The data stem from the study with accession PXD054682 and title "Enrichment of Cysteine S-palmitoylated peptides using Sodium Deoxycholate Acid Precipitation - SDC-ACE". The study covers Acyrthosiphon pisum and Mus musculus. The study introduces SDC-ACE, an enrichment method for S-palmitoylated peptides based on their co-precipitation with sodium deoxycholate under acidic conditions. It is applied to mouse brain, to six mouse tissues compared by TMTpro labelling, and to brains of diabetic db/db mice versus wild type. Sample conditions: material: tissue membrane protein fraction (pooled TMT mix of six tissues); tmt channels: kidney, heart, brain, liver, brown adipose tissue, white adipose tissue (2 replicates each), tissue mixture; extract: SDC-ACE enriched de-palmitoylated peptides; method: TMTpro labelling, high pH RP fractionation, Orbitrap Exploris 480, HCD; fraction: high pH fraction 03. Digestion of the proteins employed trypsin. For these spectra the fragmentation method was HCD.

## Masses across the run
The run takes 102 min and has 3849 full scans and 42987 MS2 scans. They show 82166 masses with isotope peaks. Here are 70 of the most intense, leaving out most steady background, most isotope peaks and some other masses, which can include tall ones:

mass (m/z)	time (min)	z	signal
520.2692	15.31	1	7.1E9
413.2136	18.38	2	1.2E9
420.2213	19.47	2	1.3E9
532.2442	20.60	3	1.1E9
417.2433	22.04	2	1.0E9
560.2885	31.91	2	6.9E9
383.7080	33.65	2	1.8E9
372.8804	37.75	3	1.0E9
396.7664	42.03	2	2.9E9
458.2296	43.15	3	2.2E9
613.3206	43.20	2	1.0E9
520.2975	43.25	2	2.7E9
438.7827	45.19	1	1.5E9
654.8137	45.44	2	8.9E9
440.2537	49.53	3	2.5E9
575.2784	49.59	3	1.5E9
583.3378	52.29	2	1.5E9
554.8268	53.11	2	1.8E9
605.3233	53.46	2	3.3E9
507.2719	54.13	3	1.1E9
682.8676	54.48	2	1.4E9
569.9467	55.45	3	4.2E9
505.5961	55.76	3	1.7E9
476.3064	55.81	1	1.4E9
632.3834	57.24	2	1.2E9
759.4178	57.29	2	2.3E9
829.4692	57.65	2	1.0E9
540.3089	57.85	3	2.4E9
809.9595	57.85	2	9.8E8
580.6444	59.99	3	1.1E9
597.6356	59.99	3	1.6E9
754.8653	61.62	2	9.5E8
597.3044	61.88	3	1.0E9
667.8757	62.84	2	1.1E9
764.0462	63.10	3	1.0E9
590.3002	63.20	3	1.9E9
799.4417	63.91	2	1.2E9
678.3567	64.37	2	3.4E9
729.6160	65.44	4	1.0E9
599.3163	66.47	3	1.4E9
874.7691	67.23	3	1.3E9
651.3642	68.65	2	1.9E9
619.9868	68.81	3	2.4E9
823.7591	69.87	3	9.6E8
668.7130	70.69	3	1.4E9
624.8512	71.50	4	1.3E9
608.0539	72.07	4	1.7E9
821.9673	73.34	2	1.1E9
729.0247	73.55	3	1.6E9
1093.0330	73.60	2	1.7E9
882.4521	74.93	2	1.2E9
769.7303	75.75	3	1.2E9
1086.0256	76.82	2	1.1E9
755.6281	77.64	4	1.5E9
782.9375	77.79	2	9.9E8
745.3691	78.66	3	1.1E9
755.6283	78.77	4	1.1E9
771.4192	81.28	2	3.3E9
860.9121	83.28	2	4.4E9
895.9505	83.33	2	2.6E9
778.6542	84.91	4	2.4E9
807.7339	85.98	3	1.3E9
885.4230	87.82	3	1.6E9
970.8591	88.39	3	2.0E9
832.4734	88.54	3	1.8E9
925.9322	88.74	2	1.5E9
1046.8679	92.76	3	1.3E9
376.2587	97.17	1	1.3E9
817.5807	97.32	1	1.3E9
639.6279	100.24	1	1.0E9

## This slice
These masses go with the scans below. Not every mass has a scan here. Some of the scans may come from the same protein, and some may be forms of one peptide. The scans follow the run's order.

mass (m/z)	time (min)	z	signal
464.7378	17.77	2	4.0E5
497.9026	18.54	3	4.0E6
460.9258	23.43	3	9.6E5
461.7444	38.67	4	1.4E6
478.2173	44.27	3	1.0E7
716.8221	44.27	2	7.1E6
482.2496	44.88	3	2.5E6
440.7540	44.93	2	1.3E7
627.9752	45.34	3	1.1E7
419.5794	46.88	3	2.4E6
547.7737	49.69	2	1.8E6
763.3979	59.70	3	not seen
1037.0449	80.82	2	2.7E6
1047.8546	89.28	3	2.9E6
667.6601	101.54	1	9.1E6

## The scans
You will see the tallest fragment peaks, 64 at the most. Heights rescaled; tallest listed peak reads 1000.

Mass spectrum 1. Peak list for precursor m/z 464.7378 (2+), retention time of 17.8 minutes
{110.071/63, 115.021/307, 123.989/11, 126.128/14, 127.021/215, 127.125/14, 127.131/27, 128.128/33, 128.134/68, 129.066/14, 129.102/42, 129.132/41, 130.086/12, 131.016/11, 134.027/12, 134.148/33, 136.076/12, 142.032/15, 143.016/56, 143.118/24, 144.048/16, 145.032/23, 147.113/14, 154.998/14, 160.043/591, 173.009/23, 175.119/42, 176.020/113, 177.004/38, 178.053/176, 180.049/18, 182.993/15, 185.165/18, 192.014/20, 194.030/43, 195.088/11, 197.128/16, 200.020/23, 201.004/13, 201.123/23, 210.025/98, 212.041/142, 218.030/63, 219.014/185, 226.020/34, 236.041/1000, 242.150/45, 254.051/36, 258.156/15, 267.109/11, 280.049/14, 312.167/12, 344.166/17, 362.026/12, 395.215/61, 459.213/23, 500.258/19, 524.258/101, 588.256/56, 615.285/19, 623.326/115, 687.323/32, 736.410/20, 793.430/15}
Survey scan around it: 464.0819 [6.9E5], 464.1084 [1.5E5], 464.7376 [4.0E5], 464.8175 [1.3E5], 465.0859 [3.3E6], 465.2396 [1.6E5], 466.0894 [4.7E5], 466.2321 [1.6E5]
Peaks accounted for:
175.119,y1 +R
459.213,y3 +HM(ox)
588.256,y4 +E
687.323,y5 +V
344.166,y5 2+
129.066,b2 +AG
242.150,b3 +L
258.156,y2-CH4SO
395.215,y3-CH4SO
524.258,y4-CH4SO
623.326,y5-CH4SO
312.167,y5-CH4SO 2+
736.410,y6-CH4SO
793.430,y7-CH4SO
110.071,imm. H
Suggested sequence: AGLVEHM(ox)R
Match confidence: 0.90
From: Lysosomal cobalamin transporter ABCD4 (Abcd4, O89016)

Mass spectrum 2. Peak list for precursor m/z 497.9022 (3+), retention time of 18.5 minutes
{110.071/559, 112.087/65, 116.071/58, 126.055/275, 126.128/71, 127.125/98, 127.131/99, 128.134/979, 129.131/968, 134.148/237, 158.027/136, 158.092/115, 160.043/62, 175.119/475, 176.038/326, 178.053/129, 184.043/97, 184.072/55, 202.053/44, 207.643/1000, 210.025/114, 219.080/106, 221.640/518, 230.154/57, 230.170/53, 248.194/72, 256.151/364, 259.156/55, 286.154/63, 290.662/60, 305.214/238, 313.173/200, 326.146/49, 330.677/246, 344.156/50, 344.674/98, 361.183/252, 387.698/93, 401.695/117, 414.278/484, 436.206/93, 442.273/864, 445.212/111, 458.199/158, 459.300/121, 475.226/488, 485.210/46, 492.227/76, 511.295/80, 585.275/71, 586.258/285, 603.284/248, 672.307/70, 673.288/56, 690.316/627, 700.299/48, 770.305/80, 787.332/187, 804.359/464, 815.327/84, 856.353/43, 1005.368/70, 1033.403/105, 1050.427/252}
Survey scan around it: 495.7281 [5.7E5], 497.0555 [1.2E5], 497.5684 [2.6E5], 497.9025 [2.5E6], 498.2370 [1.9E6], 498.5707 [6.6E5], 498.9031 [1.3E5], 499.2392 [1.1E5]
Peaks accounted for: none made
Suggested sequence: unassigned

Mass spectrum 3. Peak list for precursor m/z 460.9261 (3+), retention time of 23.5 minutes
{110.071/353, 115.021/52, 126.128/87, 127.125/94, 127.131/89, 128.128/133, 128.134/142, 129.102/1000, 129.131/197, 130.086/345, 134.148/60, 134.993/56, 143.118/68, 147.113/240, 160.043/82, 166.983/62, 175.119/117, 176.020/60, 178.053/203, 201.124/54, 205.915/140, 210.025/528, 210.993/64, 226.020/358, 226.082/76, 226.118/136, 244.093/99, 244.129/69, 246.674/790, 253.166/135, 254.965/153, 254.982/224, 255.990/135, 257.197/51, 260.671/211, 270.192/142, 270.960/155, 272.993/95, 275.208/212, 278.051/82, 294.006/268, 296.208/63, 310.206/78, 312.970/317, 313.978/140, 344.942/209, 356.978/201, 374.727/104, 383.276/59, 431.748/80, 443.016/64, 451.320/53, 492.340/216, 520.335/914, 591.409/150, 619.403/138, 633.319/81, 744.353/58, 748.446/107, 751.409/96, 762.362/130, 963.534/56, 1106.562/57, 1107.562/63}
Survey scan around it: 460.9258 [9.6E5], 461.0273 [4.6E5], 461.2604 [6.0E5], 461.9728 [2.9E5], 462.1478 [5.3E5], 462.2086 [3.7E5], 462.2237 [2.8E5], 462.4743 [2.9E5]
Peaks accounted for:
147.113,y1 +K
275.208,y2 +K
633.319,y5 +NED
762.362,y6 +E
270.192,b2 +IR
383.276,b3 +L
520.335,b4 +H
260.671,b4 2+
619.403,b5 +V
310.206,b5 2+
748.446,b6 +E
374.727,b6 2+
431.748,b7 2+ +N
1106.562,b9 +ED
129.102,y1-H2O
130.086,y1-NH3
257.197,y2-H2O
744.353,y6-H2O
253.166,b2-NH3
492.340,a4
591.409,a5
110.071,imm. H
1107.562,b9 iso1
Suggested sequence: IRLHVENEDKK
Match confidence: 0.99
From: Coatomer subunit delta (Arcn1, Q5XJY5)

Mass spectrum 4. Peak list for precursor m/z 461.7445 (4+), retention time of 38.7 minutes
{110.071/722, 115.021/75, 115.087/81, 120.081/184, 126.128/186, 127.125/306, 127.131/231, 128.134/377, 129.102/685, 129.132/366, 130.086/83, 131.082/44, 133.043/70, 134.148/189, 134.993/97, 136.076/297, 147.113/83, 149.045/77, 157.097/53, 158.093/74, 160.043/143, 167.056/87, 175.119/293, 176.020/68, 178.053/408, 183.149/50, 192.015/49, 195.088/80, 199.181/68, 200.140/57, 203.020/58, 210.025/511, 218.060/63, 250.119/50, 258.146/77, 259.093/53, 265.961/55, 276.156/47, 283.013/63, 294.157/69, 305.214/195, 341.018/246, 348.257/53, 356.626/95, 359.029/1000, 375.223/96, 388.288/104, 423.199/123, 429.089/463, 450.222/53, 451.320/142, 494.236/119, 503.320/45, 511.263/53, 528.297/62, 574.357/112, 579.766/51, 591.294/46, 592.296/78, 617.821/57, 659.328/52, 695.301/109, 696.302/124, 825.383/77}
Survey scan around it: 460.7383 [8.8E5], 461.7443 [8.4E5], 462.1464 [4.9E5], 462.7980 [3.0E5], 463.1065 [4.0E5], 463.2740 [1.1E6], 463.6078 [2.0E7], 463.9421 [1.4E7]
Peaks accounted for:
147.113,y1 +K
276.156,y2 +E
375.223,y3 +V
503.320,y4 +K
574.357,y5 +A
195.088,b2 +HG
294.157,b3 +V
423.199,b4 +E
494.236,b5 +A
450.222,b8 2+ +KNY
129.102,y1-H2O
130.086,y1-NH3
258.146,y2-H2O
110.071,imm. H
136.076,imm. Y
Suggested sequence: HGVEAKNYEEIAKVEK
Match confidence: 0.99
From: Transmembrane emp24 domain-containing protein 10 (Tmed10, Q9D1D4)

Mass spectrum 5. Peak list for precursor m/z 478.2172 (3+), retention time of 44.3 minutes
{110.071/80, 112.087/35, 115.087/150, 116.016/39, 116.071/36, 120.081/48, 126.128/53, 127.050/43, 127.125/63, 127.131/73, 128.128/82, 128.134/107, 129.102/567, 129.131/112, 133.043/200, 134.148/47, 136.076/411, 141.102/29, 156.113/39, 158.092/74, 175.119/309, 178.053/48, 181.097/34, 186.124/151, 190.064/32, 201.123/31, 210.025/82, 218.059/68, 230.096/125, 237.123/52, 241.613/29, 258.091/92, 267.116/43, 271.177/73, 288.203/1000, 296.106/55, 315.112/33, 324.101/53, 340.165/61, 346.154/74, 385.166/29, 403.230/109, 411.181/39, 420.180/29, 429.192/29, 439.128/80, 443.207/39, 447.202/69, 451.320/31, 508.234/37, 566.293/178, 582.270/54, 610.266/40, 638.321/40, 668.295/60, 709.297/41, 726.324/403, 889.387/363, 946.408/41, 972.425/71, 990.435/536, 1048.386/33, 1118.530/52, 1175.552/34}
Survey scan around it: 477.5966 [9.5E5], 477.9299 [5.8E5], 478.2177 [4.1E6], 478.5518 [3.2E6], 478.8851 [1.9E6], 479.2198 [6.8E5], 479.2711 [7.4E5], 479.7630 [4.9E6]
Peaks accounted for:
175.119,y1 +R
288.203,y2 +L
403.230,y3 +D
566.293,y4 +Y
726.324,y5 +C(cam)
889.387,y6 +Y
990.435,y7 +T
1118.530,y8 +K
1175.552,y9 +G
668.295,y10 2+ +C(cam)
258.091,b2 +PC(cam)
315.112,b3 +G
443.207,b4 +K
158.092,y1-NH3
271.177,y2-NH3
709.297,y5-NH3
972.425,y7-H2O
230.096,a2
186.124,GK internal
190.064,C(cam)G-CO internal
218.059,C(cam)G internal
296.106,YC(cam)-CO internal
324.101,YC(cam) internal
346.154,C(cam)GK internal
439.128,C(cam)YD internal
447.202,C(cam)GKT internal
112.087,imm. R-NH3
133.043,imm. C(cam)
136.076,imm. Y
Suggested sequence: PC(cam)GKTYC(cam)YDLR
Match confidence: 0.99
From: Mitochondrial carrier homolog 2 (Mtch2, Q791V5)

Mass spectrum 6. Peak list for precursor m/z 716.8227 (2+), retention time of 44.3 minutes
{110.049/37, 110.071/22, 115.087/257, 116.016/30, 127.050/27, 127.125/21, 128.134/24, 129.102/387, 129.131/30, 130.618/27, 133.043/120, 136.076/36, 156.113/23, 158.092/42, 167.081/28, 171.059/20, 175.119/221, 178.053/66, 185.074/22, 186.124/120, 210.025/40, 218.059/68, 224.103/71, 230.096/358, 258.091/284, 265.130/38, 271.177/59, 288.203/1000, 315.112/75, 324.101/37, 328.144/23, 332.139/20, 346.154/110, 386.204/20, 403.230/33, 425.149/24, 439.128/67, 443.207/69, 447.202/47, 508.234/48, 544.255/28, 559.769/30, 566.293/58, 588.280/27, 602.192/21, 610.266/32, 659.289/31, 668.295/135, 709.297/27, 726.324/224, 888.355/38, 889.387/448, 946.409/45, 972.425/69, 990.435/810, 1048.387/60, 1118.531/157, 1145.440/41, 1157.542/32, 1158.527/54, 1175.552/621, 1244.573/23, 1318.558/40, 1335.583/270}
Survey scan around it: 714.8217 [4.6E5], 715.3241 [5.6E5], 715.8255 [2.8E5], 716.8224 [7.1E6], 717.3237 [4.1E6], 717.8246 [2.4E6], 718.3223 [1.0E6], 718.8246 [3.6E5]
Same neutral mass as scan 5, at another charge and at about the same time. The peaks in common include scan 5's y3, y4, y5, y6, y7, y8, y9 and y10 2+.
Peaks accounted for:
175.119,y1 +R
288.203,y2 +L
403.230,y3 +D
566.293,y4 +Y
726.324,y5 +C(cam)
889.387,y6 +Y
990.435,y7 +T
1118.531,y8 +K
559.769,y8 2+
1175.552,y9 +G
588.280,y9 2+
1335.583,y10 +C(cam)
668.295,y10 2+
258.091,b2 +PC(cam)
315.112,b3 +G
443.207,b4 +K
544.255,b5 +T
1145.440,b9
158.092,y1-NH3
271.177,y2-NH3
386.204,y3-NH3
709.297,y5-NH3
972.425,y7-H2O
1157.542,y9-H2O
1158.527,y9-NH3
1318.558,y10-NH3
659.289,y10-H2O 2+
230.096,a2
186.124,GK internal
218.059,C(cam)G internal
324.101,YC(cam) internal
346.154,C(cam)GK internal
425.149,TYC(cam) internal
439.128,C(cam)YD internal
447.202,C(cam)GKT internal
602.192,YC(cam)YD internal
133.043,imm. C(cam)
136.076,imm. Y
Suggested sequence: PC(cam)GKTYC(cam)YDLR
Match confidence: 0.99
From: Mitochondrial carrier homolog 2 (Mtch2, Q791V5)

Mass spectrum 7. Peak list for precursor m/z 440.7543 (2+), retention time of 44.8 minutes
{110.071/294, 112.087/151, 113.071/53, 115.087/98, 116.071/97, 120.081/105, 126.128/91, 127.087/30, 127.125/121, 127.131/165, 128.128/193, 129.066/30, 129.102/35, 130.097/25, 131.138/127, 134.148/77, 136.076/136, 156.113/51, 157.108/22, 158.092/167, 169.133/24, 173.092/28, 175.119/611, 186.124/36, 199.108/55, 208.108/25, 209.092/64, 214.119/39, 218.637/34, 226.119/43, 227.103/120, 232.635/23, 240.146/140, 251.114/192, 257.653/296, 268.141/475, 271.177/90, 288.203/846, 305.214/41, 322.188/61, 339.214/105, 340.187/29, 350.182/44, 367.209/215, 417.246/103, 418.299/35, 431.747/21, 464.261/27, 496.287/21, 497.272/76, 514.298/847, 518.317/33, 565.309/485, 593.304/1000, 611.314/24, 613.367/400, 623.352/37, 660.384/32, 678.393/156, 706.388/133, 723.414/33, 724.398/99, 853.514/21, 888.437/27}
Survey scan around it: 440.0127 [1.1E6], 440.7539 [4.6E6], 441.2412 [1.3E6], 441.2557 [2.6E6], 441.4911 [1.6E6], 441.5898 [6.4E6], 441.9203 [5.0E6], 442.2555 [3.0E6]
Peaks accounted for:
175.119,y1 +R
288.203,y2 +L
417.246,y3 +E
514.298,y4 +P
257.653,y4 2+
613.367,y5 +V
268.141,b2 +(pyro)-QR
367.209,b3 +V
464.261,b4 +P
232.635,b4 2+
593.304,b5 +E
706.388,b6 +L
157.108,y1-H2O
158.092,y1-NH3
271.177,y2-NH3
496.287,y4-H2O
497.272,y4-NH3
251.114,b2-NH3
350.182,b3-NH3
240.146,a2
339.214,a3
565.309,a5
678.393,a6
431.747,precursor-H2O 2+
199.108,PE-CO internal
209.092,PE-H2O internal
227.103,PE internal
340.187,PEL internal
112.087,imm. R-NH3
Suggested sequence: (pyro)-QRVPELR
Match confidence: 0.99
From: Solute carrier family 12 member 3 (Slc12a3, P59158)

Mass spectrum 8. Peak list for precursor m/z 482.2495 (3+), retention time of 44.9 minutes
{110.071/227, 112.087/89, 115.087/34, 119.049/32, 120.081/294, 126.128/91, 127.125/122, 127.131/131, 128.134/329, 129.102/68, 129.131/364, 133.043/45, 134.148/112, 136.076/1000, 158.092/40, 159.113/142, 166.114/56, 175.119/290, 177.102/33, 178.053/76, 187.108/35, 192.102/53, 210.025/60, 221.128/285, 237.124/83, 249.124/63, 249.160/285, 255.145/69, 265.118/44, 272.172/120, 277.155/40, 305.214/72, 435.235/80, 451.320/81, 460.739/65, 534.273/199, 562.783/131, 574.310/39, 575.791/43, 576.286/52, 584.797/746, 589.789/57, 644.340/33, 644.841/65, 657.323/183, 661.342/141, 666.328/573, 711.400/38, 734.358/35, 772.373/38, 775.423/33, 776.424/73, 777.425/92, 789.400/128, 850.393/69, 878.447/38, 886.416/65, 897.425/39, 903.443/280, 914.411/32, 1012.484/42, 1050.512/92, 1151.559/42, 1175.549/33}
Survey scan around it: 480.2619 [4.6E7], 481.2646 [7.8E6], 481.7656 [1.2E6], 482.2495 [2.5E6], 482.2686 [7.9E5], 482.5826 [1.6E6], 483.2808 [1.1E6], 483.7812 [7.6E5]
Peaks accounted for:
175.119,y1 +R
272.172,y2 +P
435.235,y3 +Y
460.739,y7 2+
534.273,y8 2+ +F
584.797,y9 2+ +T
666.328,y10 2+ +Y
277.155,b2 +IY
158.092,y1-NH3
255.145,y2-NH3
574.310,y4-NH3
661.342,y5-NH3
789.400,y6-NH3
903.443,y7-NH3
1050.512,y8-NH3
1151.559,y9-NH3
575.791,y9-H2O 2+
576.286,y9-NH3 2+
657.323,y10-H2O 2+
249.160,a2
221.128,TF-CO internal
237.124,YT-CO internal
249.124,TF internal
265.118,YT internal
112.087,imm. R-NH3
120.081,imm. F
136.076,imm. Y
Suggested sequence: IYTFNQSRYPR
Match confidence: 0.99
From: UTP--glucose-1-phosphate uridylyltransferase (Ugp2, Q91ZJ5)

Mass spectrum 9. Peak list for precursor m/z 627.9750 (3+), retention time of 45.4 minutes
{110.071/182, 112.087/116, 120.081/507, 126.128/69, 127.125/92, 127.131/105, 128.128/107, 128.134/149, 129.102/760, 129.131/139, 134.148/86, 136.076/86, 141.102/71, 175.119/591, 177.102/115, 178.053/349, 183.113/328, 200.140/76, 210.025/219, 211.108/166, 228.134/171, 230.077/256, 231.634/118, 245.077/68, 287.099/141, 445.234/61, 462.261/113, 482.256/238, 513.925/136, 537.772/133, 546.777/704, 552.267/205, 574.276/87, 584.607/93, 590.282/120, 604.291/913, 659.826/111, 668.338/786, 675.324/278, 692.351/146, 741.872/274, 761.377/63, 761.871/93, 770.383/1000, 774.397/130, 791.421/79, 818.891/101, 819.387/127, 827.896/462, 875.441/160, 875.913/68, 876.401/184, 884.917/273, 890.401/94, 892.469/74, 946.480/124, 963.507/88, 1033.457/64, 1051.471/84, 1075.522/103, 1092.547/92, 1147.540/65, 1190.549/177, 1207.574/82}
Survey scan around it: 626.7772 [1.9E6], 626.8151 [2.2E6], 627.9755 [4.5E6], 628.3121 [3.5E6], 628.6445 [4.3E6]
Peaks accounted for:
175.119,y1 +R
462.261,y3 +MR
231.634,y3 2+
692.351,y5 +TE
791.421,y6 +V
892.469,y7 +T
963.507,y8 +A
482.256,y8 2+
1092.547,y9 +E
546.777,y9 2+
1207.574,y10 +D
604.291,y10 2+
668.338,y11 2+ +K
741.872,y12 2+ +F
770.383,y13 2+ +G
513.925,y13 3+
827.896,y14 2+ +D
552.267,y14 3+
884.917,y15 2+ +N
590.282,y15 3+
228.134,b2 +LN
445.234,y3-NH3
574.276,y4-NH3
675.324,y5-NH3
774.397,y6-NH3
875.441,y7-NH3
946.480,y8-NH3
1075.522,y9-NH3
537.772,y9-H2O 2+
659.826,y11-NH3 2+
761.377,y13-H2O 2+
761.871,y13-NH3 2+
818.891,y14-H2O 2+
819.387,y14-NH3 2+
875.913,y15-H2O 2+
876.401,y15-NH3 2+
211.108,b2-NH3
200.140,a2
230.077,ND internal
245.077,DE internal
287.099,NDG internal
112.087,imm. R-NH3
120.081,imm. F
Suggested sequence: LNDGFKDEATVTEMRR
Match confidence: 0.99
From: Solute carrier family 12 member 3 (Slc12a3, P59158)

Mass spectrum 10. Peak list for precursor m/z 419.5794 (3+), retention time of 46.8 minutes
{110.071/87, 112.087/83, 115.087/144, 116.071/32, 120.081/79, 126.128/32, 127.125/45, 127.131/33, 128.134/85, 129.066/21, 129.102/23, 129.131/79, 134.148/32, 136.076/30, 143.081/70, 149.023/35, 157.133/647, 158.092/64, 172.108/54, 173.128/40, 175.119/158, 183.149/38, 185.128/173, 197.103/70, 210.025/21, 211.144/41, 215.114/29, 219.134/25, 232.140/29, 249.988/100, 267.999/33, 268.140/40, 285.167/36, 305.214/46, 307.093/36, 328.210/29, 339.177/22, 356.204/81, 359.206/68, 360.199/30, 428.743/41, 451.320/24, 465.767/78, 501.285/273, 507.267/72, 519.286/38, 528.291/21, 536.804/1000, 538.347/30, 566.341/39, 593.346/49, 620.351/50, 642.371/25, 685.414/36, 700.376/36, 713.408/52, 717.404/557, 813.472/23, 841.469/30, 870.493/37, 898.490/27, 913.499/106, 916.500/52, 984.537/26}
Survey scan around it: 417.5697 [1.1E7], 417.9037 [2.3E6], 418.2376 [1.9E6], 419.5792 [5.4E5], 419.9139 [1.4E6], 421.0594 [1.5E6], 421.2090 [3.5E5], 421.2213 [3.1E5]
Peaks accounted for:
175.119,y1 +R
232.140,y2 +G
360.199,y3 +Q
507.267,y4 +F
620.351,y5 +L
717.404,y6 +P
359.206,y6 2+
465.767,y8 2+ +GR
501.285,y9 2+ +A
536.804,y10 2+ +A
593.346,y11 2+ +L
185.128,b2 +AL
158.092,y1-NH3
215.114,y2-NH3
700.376,y6-NH3
428.743,y7-NH3 2+
913.499,y8-NH3
984.537,y9-NH3
528.291,y10-NH3 2+
157.133,a2
115.087,AA-CO internal
129.066,AG internal
143.081,AA internal
183.149,PL-CO internal
211.144,PL internal
285.167,AGR internal
356.204,AAGR internal
112.087,imm. R-NH3
120.081,imm. F
Suggested sequence: ALAAGRPLFQGR
Match confidence: 0.99
From: Mpv17-like protein 2 (Mpv17l2, Q8VIK2)

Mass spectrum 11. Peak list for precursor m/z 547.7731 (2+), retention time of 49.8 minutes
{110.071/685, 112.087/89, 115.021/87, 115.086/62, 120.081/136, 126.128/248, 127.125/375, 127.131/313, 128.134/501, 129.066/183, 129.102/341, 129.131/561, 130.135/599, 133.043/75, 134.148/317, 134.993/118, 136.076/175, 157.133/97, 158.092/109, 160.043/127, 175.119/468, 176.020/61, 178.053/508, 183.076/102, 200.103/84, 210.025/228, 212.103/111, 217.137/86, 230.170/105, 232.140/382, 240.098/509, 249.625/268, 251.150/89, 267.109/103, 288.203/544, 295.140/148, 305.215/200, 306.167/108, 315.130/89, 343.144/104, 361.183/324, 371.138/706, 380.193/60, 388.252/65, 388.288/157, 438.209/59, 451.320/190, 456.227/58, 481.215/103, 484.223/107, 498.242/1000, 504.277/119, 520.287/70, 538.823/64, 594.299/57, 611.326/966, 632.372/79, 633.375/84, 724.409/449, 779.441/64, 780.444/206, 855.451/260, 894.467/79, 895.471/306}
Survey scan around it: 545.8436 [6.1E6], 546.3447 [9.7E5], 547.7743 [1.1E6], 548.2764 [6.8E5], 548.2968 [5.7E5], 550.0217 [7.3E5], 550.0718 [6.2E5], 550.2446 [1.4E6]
Peaks accounted for:
175.119,y1 +R
232.140,y2 +G
361.183,y3 +E
498.242,y4 +H
249.625,y4 2+
611.326,y5 +L
306.167,y5 2+
724.409,y6 +L
855.451,y7 +M
240.098,b2 +(pyro)-QQ
371.138,b3 +M
484.223,b4 +L
158.092,y1-NH3
481.215,y4-NH3
594.299,y5-NH3
212.103,a2
343.144,a3
456.227,a4
251.150,LH internal
267.109,HE internal
380.193,LHE internal
110.071,imm. H
112.087,imm. R-NH3
Suggested sequence: (pyro)-QQMLLHEGR
Match confidence: 0.99
From: Beta-1,3-galactosyltransferase 6 (B3galt6, Q91Z92)

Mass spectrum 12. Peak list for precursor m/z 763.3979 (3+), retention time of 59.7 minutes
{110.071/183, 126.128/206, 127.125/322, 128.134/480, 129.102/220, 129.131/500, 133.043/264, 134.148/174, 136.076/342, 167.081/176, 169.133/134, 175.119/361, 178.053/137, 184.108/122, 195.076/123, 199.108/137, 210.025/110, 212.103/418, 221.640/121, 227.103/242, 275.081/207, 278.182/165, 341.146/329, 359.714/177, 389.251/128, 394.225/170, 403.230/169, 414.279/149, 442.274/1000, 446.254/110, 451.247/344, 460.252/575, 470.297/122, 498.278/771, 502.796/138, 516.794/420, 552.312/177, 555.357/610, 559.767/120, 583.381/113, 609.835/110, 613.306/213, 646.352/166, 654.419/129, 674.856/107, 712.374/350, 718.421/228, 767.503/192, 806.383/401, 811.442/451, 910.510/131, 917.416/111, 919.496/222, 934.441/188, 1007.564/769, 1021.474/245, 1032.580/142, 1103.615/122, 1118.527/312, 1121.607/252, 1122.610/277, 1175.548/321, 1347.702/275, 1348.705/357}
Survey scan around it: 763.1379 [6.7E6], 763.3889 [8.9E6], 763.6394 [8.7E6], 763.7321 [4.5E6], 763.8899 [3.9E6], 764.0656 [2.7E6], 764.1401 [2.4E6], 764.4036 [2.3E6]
Peaks accounted for:
175.119,y1 +R
389.251,y3 +TI
646.352,y5 +QE
806.383,y6 +C(cam)
934.441,y7 +Q
1021.474,y8 +S
1118.527,y9 +P
559.767,y9 2+
1175.548,y10 +G
470.297,b4
583.381,b5 +I
767.503,b7 +IA
917.416,y7-NH3
133.043,imm. C(cam)
Suggested sequence: LVKEIIAVSC(cam)GPSQC(cam)QETIR
Match confidence: 0.98
From: Electron transfer flavoprotein subunit beta (Etfb, Q9DCW4)

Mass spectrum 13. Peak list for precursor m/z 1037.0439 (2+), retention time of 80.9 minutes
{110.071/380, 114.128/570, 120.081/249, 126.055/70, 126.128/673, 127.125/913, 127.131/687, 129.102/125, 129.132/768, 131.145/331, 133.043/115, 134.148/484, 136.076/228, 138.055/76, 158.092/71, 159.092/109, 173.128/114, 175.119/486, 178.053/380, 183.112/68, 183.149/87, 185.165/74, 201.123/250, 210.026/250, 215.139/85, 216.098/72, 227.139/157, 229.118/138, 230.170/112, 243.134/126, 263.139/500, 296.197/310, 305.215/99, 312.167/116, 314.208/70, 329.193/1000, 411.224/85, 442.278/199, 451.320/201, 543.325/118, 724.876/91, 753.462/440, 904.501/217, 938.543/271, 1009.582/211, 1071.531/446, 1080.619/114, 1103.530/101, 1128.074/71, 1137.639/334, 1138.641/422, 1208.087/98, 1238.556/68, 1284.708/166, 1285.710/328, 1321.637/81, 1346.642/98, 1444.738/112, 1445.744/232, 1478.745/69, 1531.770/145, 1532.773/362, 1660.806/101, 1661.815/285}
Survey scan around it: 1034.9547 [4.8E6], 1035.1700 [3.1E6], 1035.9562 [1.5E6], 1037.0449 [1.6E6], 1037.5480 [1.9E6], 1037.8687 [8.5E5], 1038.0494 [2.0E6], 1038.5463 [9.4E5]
Peaks accounted for:
175.119,y1 +R
329.193,y3 +PG
442.278,y4 +I
543.325,y5 +T
753.462,y7 +PL
938.543,y9 +GQ
1009.582,y10 +A
1080.619,y11 +A
1137.639,y12 +G
1284.708,y13 +F
1444.738,y14 +C(cam)
1531.770,y15 +S
1660.806,y16 +E
201.123,b2 +IS
314.208,b3 +I
158.092,y1-NH3
312.167,y3-NH3
183.112,b2-H2O
296.197,b3-H2O
173.128,a2
120.081,imm. F
133.043,imm. C(cam)
1138.641,y12 iso1
Suggested sequence: ISIVESC(cam)FGAAGQPLTIPGR
Match confidence: 0.99
From: Pleckstrin homology domain-containing family F member 2 (Plekhf2, Q91WB4)

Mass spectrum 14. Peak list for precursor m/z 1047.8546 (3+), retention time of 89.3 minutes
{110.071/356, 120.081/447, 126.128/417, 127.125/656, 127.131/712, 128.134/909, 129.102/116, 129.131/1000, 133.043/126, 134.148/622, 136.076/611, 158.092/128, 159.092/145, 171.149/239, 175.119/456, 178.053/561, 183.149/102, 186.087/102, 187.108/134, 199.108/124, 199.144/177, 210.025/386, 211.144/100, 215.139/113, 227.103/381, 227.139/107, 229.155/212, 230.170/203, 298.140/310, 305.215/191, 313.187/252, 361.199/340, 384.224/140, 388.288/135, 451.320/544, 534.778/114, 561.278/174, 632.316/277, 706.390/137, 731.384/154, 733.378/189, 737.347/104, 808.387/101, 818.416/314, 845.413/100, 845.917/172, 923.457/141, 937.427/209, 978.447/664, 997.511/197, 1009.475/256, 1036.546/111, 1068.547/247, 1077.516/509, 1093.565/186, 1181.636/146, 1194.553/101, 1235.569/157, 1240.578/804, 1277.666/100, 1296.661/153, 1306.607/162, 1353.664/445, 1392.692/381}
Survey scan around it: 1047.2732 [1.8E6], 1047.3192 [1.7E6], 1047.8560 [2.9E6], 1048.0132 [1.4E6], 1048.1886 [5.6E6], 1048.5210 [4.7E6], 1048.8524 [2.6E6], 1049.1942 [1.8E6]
Peaks accounted for:
175.119,y1 +R
361.199,y2 +W
561.278,y4 +AE
632.316,y5 +A
731.384,y6 +V
818.416,y7 +S
978.447,y8 +C(cam)
1077.516,y9 +V
1240.578,y10 +Y
1353.664,y11 +I
199.144,b2 +VV
313.187,b3 +N
384.224,b4 +A
1277.666,b12
1392.692,b13 +D
845.413,b16 2+ +PEA
158.092,y1-NH3
171.149,a2
298.140,PEA internal
110.071,imm. H
120.081,imm. F
133.043,imm. C(cam)
136.076,imm. Y
159.092,imm. W
845.917,b16 2+ iso1
Suggested sequence: VVNAPIFHVNADDPEAVIYVC(cam)SVAAEWR
Match confidence: 0.99
From: 2-oxoglutarate dehydrogenase-like, mitochondrial (Ogdhl, E9Q7L0)

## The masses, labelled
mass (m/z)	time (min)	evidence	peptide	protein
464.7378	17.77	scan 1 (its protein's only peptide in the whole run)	AGLVEHM(ox)R	Abcd4 (rests on one peptide)
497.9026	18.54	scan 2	unlabelled	-
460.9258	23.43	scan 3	IRLHVENEDKK	Arcn1
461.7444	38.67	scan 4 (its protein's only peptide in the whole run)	HGVEAKNYEEIAKVEK	Tmed10 (rests on one peptide)
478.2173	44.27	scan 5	PC(cam)GKTYC(cam)YDLR	Mtch2
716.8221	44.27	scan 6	PC(cam)GKTYC(cam)YDLR	Mtch2
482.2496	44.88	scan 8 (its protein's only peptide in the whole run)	IYTFNQSRYPR	Ugp2 (rests on one peptide)
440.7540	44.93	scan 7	(pyro)-QRVPELR	Slc12a3
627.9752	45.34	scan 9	LNDGFKDEATVTEMRR	Slc12a3
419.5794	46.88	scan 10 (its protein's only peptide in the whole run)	ALAAGRPLFQGR	Mpv17l2 (rests on one peptide)
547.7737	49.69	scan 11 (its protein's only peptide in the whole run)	(pyro)-QQMLLHEGR	B3galt6 (rests on one peptide)
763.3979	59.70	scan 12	LVKEIIAVSC(cam)GPSQC(cam)QETIR	Etfb
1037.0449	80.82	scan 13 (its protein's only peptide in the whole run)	ISIVESC(cam)FGAAGQPLTIPGR	Plekhf2 (rests on one peptide)
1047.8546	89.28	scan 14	VVNAPIFHVNADDPEAVIYVC(cam)SVAAEWR	Ogdhl
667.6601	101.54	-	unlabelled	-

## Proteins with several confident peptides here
- Scans 7 and 9: 2 peptides of Solute carrier family 12 member 3 (Slc12a3, P59158). These scans cover residues 682-688 and 901-916 of its 1002 residues.